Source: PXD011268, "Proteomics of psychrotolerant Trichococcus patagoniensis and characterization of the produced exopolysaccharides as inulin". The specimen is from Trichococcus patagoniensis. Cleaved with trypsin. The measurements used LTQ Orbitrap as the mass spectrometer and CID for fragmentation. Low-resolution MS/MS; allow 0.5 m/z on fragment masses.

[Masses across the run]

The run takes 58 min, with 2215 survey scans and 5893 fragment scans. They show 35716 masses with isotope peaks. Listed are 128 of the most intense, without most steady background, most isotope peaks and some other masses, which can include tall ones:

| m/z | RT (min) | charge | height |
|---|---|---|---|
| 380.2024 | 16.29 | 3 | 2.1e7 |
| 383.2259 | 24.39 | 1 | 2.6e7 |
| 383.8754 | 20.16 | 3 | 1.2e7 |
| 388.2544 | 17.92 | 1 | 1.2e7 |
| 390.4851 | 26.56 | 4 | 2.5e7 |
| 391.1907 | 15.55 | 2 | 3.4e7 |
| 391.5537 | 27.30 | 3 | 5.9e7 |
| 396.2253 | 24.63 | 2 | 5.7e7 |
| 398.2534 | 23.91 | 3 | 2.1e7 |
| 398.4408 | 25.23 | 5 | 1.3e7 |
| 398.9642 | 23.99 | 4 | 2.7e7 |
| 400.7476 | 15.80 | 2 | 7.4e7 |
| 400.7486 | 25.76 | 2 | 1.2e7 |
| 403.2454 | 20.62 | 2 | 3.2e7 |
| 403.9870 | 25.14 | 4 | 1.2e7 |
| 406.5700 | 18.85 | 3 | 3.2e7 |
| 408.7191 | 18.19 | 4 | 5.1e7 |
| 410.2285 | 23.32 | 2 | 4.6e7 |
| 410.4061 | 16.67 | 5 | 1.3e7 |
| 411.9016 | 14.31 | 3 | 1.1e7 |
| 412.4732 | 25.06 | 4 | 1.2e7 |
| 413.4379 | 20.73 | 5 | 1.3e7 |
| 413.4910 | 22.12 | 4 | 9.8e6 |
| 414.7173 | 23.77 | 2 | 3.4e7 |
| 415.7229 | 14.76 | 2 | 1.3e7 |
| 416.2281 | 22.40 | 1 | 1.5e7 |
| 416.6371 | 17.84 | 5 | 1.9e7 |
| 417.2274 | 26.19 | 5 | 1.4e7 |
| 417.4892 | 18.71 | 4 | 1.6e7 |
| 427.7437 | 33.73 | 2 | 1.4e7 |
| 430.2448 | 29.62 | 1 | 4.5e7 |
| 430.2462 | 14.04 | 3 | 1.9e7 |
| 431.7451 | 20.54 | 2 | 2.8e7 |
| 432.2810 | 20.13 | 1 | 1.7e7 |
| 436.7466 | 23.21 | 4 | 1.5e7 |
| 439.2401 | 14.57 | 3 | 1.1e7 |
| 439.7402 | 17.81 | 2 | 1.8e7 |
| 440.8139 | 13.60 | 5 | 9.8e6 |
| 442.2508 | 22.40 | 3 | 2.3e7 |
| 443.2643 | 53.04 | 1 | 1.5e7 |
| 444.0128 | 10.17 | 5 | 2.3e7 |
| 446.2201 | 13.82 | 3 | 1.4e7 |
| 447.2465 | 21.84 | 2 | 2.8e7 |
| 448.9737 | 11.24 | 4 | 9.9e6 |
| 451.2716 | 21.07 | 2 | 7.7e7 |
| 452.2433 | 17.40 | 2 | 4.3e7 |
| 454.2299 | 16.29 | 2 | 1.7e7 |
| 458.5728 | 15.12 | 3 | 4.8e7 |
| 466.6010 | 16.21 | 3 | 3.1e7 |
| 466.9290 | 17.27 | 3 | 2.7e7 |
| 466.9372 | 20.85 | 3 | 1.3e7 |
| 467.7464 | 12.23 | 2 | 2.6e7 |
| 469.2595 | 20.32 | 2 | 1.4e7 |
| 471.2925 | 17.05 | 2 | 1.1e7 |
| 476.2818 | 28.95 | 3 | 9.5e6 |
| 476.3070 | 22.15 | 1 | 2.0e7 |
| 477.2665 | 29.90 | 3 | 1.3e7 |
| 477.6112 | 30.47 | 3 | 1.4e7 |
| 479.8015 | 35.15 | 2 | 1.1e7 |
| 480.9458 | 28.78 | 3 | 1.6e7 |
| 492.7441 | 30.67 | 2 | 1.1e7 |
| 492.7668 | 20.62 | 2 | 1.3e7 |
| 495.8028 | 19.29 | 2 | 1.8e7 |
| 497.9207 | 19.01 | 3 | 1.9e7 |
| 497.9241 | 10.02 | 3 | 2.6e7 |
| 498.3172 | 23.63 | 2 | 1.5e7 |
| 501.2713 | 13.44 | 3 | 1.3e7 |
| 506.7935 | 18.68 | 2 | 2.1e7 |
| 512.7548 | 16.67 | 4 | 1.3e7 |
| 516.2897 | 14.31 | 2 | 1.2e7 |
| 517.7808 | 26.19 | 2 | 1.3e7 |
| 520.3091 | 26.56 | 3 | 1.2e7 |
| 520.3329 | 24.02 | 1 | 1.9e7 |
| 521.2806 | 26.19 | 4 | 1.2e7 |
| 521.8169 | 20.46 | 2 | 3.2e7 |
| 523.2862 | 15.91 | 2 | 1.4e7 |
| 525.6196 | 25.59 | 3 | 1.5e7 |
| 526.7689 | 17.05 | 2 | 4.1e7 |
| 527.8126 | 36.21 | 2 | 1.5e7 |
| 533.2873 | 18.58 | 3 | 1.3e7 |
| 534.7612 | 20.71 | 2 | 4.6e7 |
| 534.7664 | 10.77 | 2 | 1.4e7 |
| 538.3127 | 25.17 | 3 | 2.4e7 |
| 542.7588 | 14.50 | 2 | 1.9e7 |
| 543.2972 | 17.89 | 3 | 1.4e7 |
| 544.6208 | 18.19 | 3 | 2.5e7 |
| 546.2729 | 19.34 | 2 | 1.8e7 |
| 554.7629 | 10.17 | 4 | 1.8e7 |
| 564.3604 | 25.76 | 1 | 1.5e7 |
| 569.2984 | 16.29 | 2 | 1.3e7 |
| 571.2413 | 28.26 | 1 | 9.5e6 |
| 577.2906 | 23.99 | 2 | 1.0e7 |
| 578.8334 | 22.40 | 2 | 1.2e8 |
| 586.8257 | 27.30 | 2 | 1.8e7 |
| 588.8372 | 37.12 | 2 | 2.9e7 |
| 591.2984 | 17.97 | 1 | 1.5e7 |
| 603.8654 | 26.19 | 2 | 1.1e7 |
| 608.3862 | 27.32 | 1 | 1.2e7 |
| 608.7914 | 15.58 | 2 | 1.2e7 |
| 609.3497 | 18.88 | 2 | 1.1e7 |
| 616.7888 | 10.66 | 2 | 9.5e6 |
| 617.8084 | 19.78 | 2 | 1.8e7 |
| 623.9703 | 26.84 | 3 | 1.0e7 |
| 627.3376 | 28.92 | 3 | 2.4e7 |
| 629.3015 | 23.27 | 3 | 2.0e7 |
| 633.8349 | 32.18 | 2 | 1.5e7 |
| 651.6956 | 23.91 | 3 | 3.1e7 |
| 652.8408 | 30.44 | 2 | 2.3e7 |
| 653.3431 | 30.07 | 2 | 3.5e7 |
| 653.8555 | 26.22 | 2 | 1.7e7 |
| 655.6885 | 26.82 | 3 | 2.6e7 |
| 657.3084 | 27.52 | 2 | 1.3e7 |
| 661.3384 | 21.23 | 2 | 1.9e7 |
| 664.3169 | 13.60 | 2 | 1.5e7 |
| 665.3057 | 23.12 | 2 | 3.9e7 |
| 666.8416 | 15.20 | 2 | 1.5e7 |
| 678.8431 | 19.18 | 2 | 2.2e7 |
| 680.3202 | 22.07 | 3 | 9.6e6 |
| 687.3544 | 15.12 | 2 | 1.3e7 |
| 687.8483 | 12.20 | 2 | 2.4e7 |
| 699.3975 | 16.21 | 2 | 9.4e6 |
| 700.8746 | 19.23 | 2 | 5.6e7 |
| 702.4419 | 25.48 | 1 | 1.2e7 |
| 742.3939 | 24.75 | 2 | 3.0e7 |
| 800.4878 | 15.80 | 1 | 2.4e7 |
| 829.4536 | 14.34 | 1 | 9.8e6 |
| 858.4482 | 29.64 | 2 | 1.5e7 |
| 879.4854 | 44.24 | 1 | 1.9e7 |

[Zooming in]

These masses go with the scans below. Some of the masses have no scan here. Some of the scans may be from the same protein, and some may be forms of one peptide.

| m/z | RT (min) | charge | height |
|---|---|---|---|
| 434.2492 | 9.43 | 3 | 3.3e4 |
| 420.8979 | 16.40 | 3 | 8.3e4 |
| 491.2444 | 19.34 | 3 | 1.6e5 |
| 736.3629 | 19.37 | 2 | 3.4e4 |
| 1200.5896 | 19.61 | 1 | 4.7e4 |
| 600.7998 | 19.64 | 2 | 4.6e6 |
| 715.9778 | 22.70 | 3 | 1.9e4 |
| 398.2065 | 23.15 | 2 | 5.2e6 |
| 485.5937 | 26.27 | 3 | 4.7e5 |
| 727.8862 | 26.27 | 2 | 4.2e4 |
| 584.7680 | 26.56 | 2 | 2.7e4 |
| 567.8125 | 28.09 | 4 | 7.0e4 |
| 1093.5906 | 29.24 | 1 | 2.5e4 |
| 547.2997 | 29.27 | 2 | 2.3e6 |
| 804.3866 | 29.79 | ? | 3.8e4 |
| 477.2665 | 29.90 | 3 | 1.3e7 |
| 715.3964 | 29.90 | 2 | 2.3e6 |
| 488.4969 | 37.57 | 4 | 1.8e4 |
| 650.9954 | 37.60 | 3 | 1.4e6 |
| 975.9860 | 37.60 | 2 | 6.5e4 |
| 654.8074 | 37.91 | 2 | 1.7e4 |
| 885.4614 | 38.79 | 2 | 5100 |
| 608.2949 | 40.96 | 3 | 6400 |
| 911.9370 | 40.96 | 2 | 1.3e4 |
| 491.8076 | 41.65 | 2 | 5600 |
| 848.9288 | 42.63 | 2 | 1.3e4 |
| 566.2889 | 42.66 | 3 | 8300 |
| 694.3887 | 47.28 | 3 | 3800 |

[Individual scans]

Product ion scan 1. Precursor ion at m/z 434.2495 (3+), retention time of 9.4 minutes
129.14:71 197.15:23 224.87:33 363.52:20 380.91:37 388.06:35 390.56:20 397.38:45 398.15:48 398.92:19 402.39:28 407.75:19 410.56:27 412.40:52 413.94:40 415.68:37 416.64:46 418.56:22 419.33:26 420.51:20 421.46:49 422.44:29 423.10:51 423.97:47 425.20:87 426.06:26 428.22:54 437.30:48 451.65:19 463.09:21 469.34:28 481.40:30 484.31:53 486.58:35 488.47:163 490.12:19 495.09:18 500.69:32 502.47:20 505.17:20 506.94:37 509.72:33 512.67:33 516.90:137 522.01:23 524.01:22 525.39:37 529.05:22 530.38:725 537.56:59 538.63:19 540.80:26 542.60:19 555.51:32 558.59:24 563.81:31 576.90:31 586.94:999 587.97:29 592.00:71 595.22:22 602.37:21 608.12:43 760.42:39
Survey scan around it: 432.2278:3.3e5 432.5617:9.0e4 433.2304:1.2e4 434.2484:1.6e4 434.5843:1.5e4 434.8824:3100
Peak identities: 760.42 (y7); 530.38 (y10++); 586.94 (y11++)
Top candidate: KIGELSGGQKQR
Posterior probability: 90%
From: Zinc transport system ATP-binding protein (C8U37_10355, A0A2T5IPB9)

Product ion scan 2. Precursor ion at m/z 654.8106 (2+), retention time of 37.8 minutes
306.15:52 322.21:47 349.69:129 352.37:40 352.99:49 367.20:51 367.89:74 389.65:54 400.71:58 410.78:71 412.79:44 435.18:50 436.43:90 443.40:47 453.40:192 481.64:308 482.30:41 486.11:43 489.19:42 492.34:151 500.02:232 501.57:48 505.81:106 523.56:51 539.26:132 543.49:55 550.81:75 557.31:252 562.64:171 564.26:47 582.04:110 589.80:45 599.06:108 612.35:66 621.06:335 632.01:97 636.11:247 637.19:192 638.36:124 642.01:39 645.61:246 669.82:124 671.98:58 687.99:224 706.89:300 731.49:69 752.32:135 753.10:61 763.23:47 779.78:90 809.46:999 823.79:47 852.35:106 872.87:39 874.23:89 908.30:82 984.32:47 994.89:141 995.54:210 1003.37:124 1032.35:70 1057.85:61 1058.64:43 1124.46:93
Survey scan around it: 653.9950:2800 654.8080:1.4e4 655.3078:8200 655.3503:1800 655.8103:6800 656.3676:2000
Peak identities: 306.15 (y2); 435.18 (y3); 621.06 (y4); 752.32 (y5); 809.46 (y6); 908.30 (y7); 995.54 (y8); 1124.46 (y9); 562.64 (y9++); 500.02 (b5); 557.31 (b6); 874.23 (b8); 1003.37 (b9); 482.30 (b5-H2O); 539.26 (b6-H2O); 645.61 (prec-H2O++)
Top candidate: ALESVGMWEMR
Posterior probability: 99%
From: Zinc transport system ATP-binding protein (C8U37_10355, A0A2T5IPB9)

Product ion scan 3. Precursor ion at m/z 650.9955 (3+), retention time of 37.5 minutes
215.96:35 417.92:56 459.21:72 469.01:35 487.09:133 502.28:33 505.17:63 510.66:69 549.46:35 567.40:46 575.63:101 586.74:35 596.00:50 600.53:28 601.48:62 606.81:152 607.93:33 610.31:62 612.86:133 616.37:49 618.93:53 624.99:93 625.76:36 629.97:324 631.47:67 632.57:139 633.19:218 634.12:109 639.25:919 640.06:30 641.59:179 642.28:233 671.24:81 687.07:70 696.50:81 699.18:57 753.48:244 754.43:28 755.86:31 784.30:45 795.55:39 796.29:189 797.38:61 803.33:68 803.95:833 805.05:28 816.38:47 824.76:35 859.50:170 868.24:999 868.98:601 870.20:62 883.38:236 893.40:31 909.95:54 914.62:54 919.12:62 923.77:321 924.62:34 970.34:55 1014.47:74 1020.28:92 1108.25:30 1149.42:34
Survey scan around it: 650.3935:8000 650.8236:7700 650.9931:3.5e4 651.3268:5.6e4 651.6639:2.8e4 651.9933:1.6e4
Peak identities: 816.38 (y7); 575.63 (y10++); 696.50 (y12++); 753.48 (y13++); 803.95 (y14++); 868.24 (y15++); 919.12 (y16++); 215.96 (b2); 633.19 (b11++); 803.33 (b14++); 859.50 (y15-H2O++); 671.24 (b6-H2O); 784.30 (b7-H2O)
Top candidate: NTETNEIEGFEIDIAKK
Posterior probability: 99%
From: Amino acid ABC transporter substrate-binding protein (PAAT family) (C8U37_11425, A0A2T5IHG3)

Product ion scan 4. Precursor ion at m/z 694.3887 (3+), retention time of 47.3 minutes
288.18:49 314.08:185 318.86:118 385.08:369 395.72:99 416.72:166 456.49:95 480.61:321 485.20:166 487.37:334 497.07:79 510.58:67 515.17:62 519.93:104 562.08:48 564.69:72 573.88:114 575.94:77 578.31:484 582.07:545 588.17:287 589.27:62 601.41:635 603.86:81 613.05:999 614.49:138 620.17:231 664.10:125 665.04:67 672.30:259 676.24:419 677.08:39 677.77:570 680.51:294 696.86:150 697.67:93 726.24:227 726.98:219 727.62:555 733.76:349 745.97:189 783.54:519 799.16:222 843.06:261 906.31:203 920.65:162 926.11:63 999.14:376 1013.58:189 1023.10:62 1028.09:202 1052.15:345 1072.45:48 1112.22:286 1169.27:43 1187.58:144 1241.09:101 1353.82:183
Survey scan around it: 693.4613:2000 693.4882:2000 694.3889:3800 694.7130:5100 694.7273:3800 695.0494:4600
Peak identities: 318.86 (y3); 515.17 (y5); 727.62 (y7); 485.20 (y9++); 1169.27 (y11); 314.08 (b3); 726.24 (b7); 456.49 (b9++); 1112.22 (b11); 613.05 (b12++); 677.77 (b13++); 783.54 (b15++); 497.07 (y5-H2O)
Top candidate: LAEEILGDAEAIELVPVTAK
Posterior probability: 90%
From: Amino acid ABC transporter substrate-binding protein (PAAT family) (C8U37_11425, A0A2T5IHG3)

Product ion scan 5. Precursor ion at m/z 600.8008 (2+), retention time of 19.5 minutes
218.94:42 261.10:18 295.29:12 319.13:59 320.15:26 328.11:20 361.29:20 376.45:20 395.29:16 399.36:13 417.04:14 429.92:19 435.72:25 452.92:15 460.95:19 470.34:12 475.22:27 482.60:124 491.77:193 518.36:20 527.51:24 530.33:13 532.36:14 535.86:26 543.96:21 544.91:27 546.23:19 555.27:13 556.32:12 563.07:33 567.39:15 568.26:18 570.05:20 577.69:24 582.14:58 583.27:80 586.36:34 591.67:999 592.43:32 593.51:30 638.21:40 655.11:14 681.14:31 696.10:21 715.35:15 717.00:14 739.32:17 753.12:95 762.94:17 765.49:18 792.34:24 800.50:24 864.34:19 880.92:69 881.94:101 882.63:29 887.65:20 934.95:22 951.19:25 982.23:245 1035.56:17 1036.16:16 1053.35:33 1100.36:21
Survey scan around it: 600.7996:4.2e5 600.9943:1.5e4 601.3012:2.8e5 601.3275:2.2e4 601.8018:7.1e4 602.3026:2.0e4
Peak identities: 319.13 (y3); 475.22 (y5); 638.21 (y6); 753.12 (y7); 982.23 (y9); 491.77 (y9++); 1053.35 (y10); 218.94 (b2); 563.07 (b5); 482.60 (y9-H2O++); 591.67 (prec-H2O++)
Top candidate: FATQDYGVATK
Posterior probability: 99%
From: Amino acid ABC transporter substrate-binding protein (PAAT family) (C8U37_11425, A0A2T5IHG3)

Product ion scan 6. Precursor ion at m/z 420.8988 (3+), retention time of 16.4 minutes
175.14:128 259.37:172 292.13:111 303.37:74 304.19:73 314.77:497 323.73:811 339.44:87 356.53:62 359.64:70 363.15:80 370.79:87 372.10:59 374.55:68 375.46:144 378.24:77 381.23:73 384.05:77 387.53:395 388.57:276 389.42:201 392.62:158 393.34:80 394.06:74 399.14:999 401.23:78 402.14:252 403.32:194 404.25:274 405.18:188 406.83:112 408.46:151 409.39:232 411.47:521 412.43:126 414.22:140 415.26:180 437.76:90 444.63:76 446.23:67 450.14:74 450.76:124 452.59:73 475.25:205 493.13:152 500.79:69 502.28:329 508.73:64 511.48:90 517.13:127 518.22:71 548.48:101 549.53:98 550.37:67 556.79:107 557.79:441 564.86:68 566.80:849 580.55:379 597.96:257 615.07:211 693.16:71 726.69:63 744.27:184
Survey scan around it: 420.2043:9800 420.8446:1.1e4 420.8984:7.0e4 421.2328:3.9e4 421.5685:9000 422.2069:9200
Peak identities: 175.14 (y1); 303.37 (y2); 404.25 (y3); 517.13 (y4); 259.37 (y4++); 323.73 (y5++); 381.23 (y6++); 437.76 (y7++); 502.28 (y8++); 566.80 (y9++); 615.07 (b5); 744.27 (b6)
Top candidate: KEEIDELTKR
Posterior probability: 99%
From: 3-deoxy-D-arabinoheptulosonate-7-phosphate synthase (C8U37_10596, A0A2T5IN00)

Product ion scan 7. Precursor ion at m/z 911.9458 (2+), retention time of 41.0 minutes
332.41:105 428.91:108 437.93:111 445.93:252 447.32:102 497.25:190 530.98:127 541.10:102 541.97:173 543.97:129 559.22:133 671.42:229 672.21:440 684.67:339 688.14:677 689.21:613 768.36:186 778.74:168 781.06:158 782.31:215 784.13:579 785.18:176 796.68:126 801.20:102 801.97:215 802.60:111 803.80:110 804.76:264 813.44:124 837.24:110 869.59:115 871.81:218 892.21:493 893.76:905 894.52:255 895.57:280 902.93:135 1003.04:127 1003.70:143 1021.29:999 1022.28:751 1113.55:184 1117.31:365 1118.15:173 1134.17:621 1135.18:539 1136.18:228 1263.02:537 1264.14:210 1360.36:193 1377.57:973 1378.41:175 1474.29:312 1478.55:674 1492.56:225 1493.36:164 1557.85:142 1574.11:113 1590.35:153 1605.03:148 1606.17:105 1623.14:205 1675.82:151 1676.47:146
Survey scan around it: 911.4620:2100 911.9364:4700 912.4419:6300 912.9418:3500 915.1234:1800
Peak identities: 559.22 (y5); 688.14 (y6); 892.21 (y8); 1021.29 (y9); 1134.17 (y10); 1377.57 (y12); 1478.55 (y13); 801.97 (b7); 1492.56 (b13); 1676.47 (b15); 541.10 (y5-H2O); 541.97 (b5-H2O); 784.13 (b7-H2O); 428.91 (b4-NH3 or y4-NH3); 445.93 (b4 or y4); 1117.31 (b10-H2O or y10-NH3); 1360.36 (b12-NH3 or y12-NH3); 902.93 (prec-H2O++); 1022.28 (y9 M+1); 1378.41 (y12 M+1); 1493.36 (b13 M+1)
Top candidate: NTETNEIEGFEIDIAK
Posterior probability: 99%
From: Amino acid ABC transporter substrate-binding protein (PAAT family) (C8U37_11425, A0A2T5IHG3)

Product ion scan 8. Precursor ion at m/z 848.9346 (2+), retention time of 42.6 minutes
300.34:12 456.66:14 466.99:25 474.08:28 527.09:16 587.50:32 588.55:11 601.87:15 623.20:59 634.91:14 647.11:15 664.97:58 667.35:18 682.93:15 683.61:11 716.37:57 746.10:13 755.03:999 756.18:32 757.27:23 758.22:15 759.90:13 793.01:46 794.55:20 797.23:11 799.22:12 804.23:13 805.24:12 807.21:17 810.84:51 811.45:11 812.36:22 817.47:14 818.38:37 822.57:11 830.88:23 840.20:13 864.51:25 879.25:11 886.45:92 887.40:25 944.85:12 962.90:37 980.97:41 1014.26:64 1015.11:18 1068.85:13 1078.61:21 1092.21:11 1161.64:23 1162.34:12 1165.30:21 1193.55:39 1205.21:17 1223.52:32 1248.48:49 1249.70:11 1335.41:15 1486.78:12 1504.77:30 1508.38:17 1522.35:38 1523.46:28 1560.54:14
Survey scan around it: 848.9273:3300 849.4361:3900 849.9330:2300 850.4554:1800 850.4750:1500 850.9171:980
Peak identities: 474.08 (y4); 716.37 (y6); 886.45 (y8); 1014.26 (y9); 1161.64 (y10); 1248.48 (y11); 755.03 (y13++); 1223.52 (b11); 812.36 (y7-NH3); 664.97 (b6-H2O); 793.01 (b7-H2O); 887.40 (y8 M+1); 1015.11 (y9 M+1)
Top candidate: TSPYSFQGLELEGLR
Posterior probability: 99%
From: 3-deoxy-D-arabinoheptulosonate-7-phosphate synthase (C8U37_10596, A0A2T5IN00)

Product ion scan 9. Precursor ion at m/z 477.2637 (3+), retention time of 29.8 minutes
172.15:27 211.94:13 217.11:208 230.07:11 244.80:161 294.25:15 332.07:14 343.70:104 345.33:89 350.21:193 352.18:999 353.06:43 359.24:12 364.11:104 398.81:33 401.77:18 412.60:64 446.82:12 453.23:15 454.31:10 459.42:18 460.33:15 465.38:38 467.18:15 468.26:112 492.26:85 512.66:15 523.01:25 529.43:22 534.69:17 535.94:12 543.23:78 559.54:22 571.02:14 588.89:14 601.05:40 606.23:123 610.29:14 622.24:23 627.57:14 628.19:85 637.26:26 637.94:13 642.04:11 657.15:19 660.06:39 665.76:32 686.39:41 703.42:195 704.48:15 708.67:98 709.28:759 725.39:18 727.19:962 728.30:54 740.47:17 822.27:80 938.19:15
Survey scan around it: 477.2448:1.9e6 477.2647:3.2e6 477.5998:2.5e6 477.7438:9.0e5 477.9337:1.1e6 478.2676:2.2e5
Peak identities: 345.33 (y3); 492.26 (y4); 606.23 (y5); 703.42 (y6); 352.18 (y6++); 637.26 (y11++); 665.76 (y12++); 727.19 (b7); 364.11 (b7++); 412.60 (b8++); 543.23 (b10++); 686.39 (y6-NH3); 709.28 (b7-H2O); 628.19 (b6 or b12++); 704.48 (y6 M+1); 728.30 (b7 M+1)
Top candidate: VGVKEDVPNFGLR
Posterior probability: 99%
From: Amino acid ABC transporter substrate-binding protein (PAAT family) (C8U37_11425, A0A2T5IHG3)

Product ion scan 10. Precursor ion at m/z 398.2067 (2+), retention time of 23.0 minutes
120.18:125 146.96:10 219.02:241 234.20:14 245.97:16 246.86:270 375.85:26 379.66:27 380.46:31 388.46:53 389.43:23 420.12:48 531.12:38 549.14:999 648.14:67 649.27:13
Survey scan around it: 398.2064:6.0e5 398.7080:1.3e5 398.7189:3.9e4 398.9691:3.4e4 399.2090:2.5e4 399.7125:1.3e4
Peak identities: no assignments
Top candidate: unidentified

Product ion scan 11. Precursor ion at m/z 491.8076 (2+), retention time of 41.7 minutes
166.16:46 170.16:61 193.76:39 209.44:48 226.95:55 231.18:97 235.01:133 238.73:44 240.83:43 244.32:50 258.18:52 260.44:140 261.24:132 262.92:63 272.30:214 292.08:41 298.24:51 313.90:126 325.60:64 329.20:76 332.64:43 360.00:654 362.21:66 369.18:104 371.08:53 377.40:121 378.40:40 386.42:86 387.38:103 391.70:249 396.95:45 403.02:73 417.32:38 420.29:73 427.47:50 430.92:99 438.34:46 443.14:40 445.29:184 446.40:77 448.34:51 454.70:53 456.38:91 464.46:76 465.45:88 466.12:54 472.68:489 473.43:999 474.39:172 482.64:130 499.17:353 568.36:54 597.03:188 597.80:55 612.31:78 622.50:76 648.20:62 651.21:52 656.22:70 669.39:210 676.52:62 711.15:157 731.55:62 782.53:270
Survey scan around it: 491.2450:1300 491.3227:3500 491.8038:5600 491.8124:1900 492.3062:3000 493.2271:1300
Peak identities: 272.30 (y2); 499.17 (y4); 612.31 (y5); 669.39 (y6); 782.53 (y7); 391.70 (y7++); 313.90 (b3); 371.08 (b4); 369.18 (y3-NH3); 482.64 (prec-H2O++)
Top candidate: SILGLLNPR
Posterior probability: 99%
From: Zinc transport system ATP-binding protein (C8U37_10355, A0A2T5IPB9)

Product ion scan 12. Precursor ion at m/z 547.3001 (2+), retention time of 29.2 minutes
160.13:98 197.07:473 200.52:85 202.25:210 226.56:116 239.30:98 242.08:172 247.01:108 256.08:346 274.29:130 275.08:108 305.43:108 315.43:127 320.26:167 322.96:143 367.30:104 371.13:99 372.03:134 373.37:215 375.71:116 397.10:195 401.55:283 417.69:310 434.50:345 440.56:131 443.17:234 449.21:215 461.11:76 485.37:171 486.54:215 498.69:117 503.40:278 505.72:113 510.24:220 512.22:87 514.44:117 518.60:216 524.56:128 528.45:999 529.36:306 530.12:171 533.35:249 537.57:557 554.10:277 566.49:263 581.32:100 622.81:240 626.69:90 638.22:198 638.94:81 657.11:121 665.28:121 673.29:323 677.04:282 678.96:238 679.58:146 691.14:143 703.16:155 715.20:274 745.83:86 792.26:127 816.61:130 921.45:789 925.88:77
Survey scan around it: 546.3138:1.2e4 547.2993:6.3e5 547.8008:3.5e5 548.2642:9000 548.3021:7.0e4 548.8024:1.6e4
Peak identities: 274.29 (y2); 566.49 (y4); 679.58 (y5); 921.45 (y7); 461.11 (y7++); 528.45 (b5); 256.08 (y2-H2O); 510.24 (b5-H2O); 397.10 (b4-H2O or y6++); 529.36 (b5 M+1)
Top candidate: TAELIYEVR
Posterior probability: 99%
From: 4-hydroxy-tetrahydrodipicolinate reductase (dapB, A0A2T5ILL8)

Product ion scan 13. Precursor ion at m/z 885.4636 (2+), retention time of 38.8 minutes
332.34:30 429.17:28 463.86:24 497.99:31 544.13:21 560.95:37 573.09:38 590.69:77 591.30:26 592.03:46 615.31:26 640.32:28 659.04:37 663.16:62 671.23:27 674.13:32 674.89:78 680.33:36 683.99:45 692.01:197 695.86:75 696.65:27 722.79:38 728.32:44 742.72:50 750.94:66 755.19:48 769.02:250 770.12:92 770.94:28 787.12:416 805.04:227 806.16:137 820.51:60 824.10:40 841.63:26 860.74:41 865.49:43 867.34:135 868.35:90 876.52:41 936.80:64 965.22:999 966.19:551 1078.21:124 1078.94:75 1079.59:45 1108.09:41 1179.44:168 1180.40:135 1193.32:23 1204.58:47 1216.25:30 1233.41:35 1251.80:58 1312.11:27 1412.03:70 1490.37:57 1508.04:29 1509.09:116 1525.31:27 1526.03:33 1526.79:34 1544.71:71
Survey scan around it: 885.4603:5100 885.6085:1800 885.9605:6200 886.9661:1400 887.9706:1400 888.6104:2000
Peak identities: 965.22 (y8); 1078.21 (y9); 1179.44 (y10); 755.19 (y14++); 692.01 (b7); 805.04 (b8); 1216.25 (b12); 1233.41 (y11-NH3); 573.09 (b6-H2O); 674.13 (b7-H2O); 787.12 (b8-H2O); 806.16 (b8 M+1); 966.19 (y8 M+1); 1180.40 (y10 M+1)
Top candidate: LFASTATLPANEYFPK
Posterior probability: 99%
From: Cof subfamily protein (Haloacid dehalogenase superfamily)/HAD superfamily hydrolase (TIGR01484 family) (C8U37_1267, A0A2T5IAE8)

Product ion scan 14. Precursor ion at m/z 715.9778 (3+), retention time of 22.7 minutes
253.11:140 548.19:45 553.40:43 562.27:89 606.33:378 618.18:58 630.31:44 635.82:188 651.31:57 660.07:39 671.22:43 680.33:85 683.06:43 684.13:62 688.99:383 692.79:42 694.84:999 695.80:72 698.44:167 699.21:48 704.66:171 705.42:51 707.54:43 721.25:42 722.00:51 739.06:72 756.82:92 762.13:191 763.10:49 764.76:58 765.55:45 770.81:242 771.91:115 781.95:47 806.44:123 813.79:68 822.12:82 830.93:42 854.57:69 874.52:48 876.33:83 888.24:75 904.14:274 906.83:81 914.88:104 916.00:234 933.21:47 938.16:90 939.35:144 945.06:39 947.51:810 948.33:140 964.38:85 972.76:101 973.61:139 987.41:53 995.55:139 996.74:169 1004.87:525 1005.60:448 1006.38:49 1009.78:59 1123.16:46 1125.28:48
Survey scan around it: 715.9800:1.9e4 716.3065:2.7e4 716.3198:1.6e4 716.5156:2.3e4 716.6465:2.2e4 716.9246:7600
Peak identities: 606.33 (y5); 876.33 (y8); 904.14 (y15++); 947.51 (y16++); 1004.87 (y17++); 253.11 (b2); 618.18 (b5); 562.27 (b9++); 635.82 (b10++); 692.79 (b11++); 721.25 (b12++); 770.81 (b13++); 806.44 (b14++); 906.83 (b16++)
Top candidate: HDSYDRDSFM[Oxidation]NGVALSC[Carbamidomethyl]R
Posterior probability: 99%
From: 4-hydroxy-tetrahydrodipicolinate reductase (dapB, A0A2T5ILL8)

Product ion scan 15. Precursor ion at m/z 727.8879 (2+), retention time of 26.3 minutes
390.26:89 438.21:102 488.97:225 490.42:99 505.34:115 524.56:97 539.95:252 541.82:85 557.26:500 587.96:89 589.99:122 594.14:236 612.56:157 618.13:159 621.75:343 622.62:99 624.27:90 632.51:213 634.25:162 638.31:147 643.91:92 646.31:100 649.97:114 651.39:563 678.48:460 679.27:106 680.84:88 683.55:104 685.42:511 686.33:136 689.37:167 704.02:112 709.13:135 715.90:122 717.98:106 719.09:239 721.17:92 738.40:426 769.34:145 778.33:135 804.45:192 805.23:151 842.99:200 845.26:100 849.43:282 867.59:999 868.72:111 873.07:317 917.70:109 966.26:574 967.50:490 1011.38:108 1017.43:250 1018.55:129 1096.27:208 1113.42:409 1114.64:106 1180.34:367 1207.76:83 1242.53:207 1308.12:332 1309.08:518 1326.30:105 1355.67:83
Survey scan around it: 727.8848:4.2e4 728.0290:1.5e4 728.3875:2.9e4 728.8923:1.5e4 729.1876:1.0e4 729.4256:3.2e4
Peak identities: 438.21 (y3); 594.14 (y4); 651.39 (y5); 738.40 (y6); 867.59 (y7); 966.26 (y8); 1113.42 (y9); 557.26 (y9++); 1242.53 (y10); 621.75 (y10++); 1355.67 (y11); 678.48 (y11++); 804.45 (b7); 1017.43 (b9); 1180.34 (b10); 634.25 (y5-NH3); 719.09 (prec-H2O++); 868.72 (y7 M+1); 1018.55 (b9 M+1)
Top candidate: VLEFVESGRYQK
Posterior probability: 99%
From: Zinc transport system ATP-binding protein (C8U37_10355, A0A2T5IPB9)

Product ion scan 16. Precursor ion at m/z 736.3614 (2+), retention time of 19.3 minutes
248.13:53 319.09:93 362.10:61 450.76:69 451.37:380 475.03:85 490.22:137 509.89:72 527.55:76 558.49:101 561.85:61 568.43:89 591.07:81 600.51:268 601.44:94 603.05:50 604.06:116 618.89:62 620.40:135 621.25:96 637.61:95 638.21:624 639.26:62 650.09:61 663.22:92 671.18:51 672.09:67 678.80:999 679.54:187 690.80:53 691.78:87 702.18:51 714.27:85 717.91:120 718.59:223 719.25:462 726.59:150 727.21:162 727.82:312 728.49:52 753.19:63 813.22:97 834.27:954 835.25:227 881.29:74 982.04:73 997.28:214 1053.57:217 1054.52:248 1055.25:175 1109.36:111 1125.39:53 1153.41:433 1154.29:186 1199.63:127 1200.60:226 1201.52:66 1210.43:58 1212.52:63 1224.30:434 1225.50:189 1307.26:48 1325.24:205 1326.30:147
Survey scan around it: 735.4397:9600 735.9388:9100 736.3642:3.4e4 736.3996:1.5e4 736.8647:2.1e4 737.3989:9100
Against scan 5, the neutral mass is about 271.12 Da heavier. Shared peaks include scan 5's y3, y5, y6, y7 and y10. Shifted by that mass: scan 5's b2 to 490.22 (b4 here), b5 to 834.27 (b7 here).
Peak identities: 248.13 (y2); 319.09 (y3); 475.03 (y5); 638.21 (y6); 753.19 (y7); 881.29 (y8); 1053.57 (y10); 1200.60 (y11); 678.80 (y12++); 490.22 (b4); 591.07 (b5); 719.25 (b6); 834.27 (b7); 997.28 (b8); 1054.52 (b9); 1153.41 (b10); 1224.30 (b11); 663.22 (b12++); 702.18 (b6-NH3); 1125.39 (a10); 727.21 (prec-H2O++); 639.26 (y6 M+1); 835.25 (b7 M+1); 1154.29 (b10 M+1); 1201.52 (y11 M+1)
Top candidate: DRFATQDYGVATK
Posterior probability: 99%
From: Amino acid ABC transporter substrate-binding protein (PAAT family) (C8U37_11425, A0A2T5IHG3)

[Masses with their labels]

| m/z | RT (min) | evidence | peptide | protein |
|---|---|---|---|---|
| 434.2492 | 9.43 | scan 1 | KIGELSGGQKQR | Zinc transport system ATP-binding protein (A0A2T5IPB9) |
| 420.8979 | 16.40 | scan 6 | KEEIDELTKR | 3-deoxy-D-arabinoheptulosonate-7-phosphate synthase (A0A2T5IN00) |
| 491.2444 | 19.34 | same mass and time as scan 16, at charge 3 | DRFATQDYGVATK | Amino acid ABC transporter substrate-binding protein (PAAT family) (A0A2T5IHG3) |
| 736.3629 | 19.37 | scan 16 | DRFATQDYGVATK | Amino acid ABC transporter substrate-binding protein (PAAT family) (A0A2T5IHG3) |
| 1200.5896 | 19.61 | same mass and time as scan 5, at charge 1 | FATQDYGVATK | Amino acid ABC transporter substrate-binding protein (PAAT family) (A0A2T5IHG3) |
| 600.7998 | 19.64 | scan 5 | FATQDYGVATK | Amino acid ABC transporter substrate-binding protein (PAAT family) (A0A2T5IHG3) |
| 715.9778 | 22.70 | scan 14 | HDSYDRDSFM[Oxidation]NGVALSC[Carbamidomethyl]R | dapB |
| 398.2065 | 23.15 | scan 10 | unknown | - |
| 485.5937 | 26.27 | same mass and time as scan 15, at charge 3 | VLEFVESGRYQK | Zinc transport system ATP-binding protein (A0A2T5IPB9) |
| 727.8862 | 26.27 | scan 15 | VLEFVESGRYQK | Zinc transport system ATP-binding protein (A0A2T5IPB9) |
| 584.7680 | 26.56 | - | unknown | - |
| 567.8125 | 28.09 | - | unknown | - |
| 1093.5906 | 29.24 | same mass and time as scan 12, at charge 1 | TAELIYEVR | dapB |
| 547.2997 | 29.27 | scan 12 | TAELIYEVR | dapB |
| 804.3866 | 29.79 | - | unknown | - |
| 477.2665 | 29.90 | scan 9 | VGVKEDVPNFGLR | Amino acid ABC transporter substrate-binding protein (PAAT family) (A0A2T5IHG3) |
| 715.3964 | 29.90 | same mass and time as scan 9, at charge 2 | VGVKEDVPNFGLR | Amino acid ABC transporter substrate-binding protein (PAAT family) (A0A2T5IHG3) |
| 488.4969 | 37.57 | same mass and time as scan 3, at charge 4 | NTETNEIEGFEIDIAKK | Amino acid ABC transporter substrate-binding protein (PAAT family) (A0A2T5IHG3) |
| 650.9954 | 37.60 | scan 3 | NTETNEIEGFEIDIAKK | Amino acid ABC transporter substrate-binding protein (PAAT family) (A0A2T5IHG3) |
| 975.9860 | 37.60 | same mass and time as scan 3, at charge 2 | NTETNEIEGFEIDIAKK | Amino acid ABC transporter substrate-binding protein (PAAT family) (A0A2T5IHG3) |
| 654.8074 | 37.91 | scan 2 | ALESVGMWEMR | Zinc transport system ATP-binding protein (A0A2T5IPB9) |
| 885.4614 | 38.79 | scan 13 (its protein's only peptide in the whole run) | LFASTATLPANEYFPK | Cof subfamily protein (Haloacid dehalogenase superfamily)/HAD superfamily hydrolase (TIGR01484 family) (A0A2T5IAE8) (rests on one peptide) |
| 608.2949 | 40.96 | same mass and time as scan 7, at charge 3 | NTETNEIEGFEIDIAK | Amino acid ABC transporter substrate-binding protein (PAAT family) (A0A2T5IHG3) |
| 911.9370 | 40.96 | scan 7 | NTETNEIEGFEIDIAK | Amino acid ABC transporter substrate-binding protein (PAAT family) (A0A2T5IHG3) |
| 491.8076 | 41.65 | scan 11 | SILGLLNPR | Zinc transport system ATP-binding protein (A0A2T5IPB9) |
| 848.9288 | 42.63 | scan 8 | TSPYSFQGLELEGLR | 3-deoxy-D-arabinoheptulosonate-7-phosphate synthase (A0A2T5IN00) |
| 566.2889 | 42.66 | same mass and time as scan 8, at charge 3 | TSPYSFQGLELEGLR | 3-deoxy-D-arabinoheptulosonate-7-phosphate synthase (A0A2T5IN00) |
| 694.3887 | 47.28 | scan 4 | LAEEILGDAEAIELVPVTAK | Amino acid ABC transporter substrate-binding protein (PAAT family) (A0A2T5IHG3) |

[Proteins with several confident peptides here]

- Scans 1, 2, 11 and 15: 4 peptides of Zinc transport system ATP-binding protein (C8U37_10355, A0A2T5IPB9). These scans cover residues 48-56, 92-103, 121-131 and 134-145 of its 235 residues.
- Scans 3, 4, 5, 7, 9 and 16: 6 peptides of Amino acid ABC transporter substrate-binding protein (PAAT family) (C8U37_11425, A0A2T5IHG3). These scans cover residues 56-105 and 231-243 of its 277 residues.
- Scans 6 and 8: 2 peptides of 3-deoxy-D-arabinoheptulosonate-7-phosphate synthase (C8U37_10596, A0A2T5IN00). These scans cover residues 11-20 and 134-148 of its 341 residues.
- Scans 12 and 14: 2 peptides of 4-hydroxy-tetrahydrodipicolinate reductase (dapB, A0A2T5ILL8). These scans cover residues 167-175 and 229-246 of its 262 residues.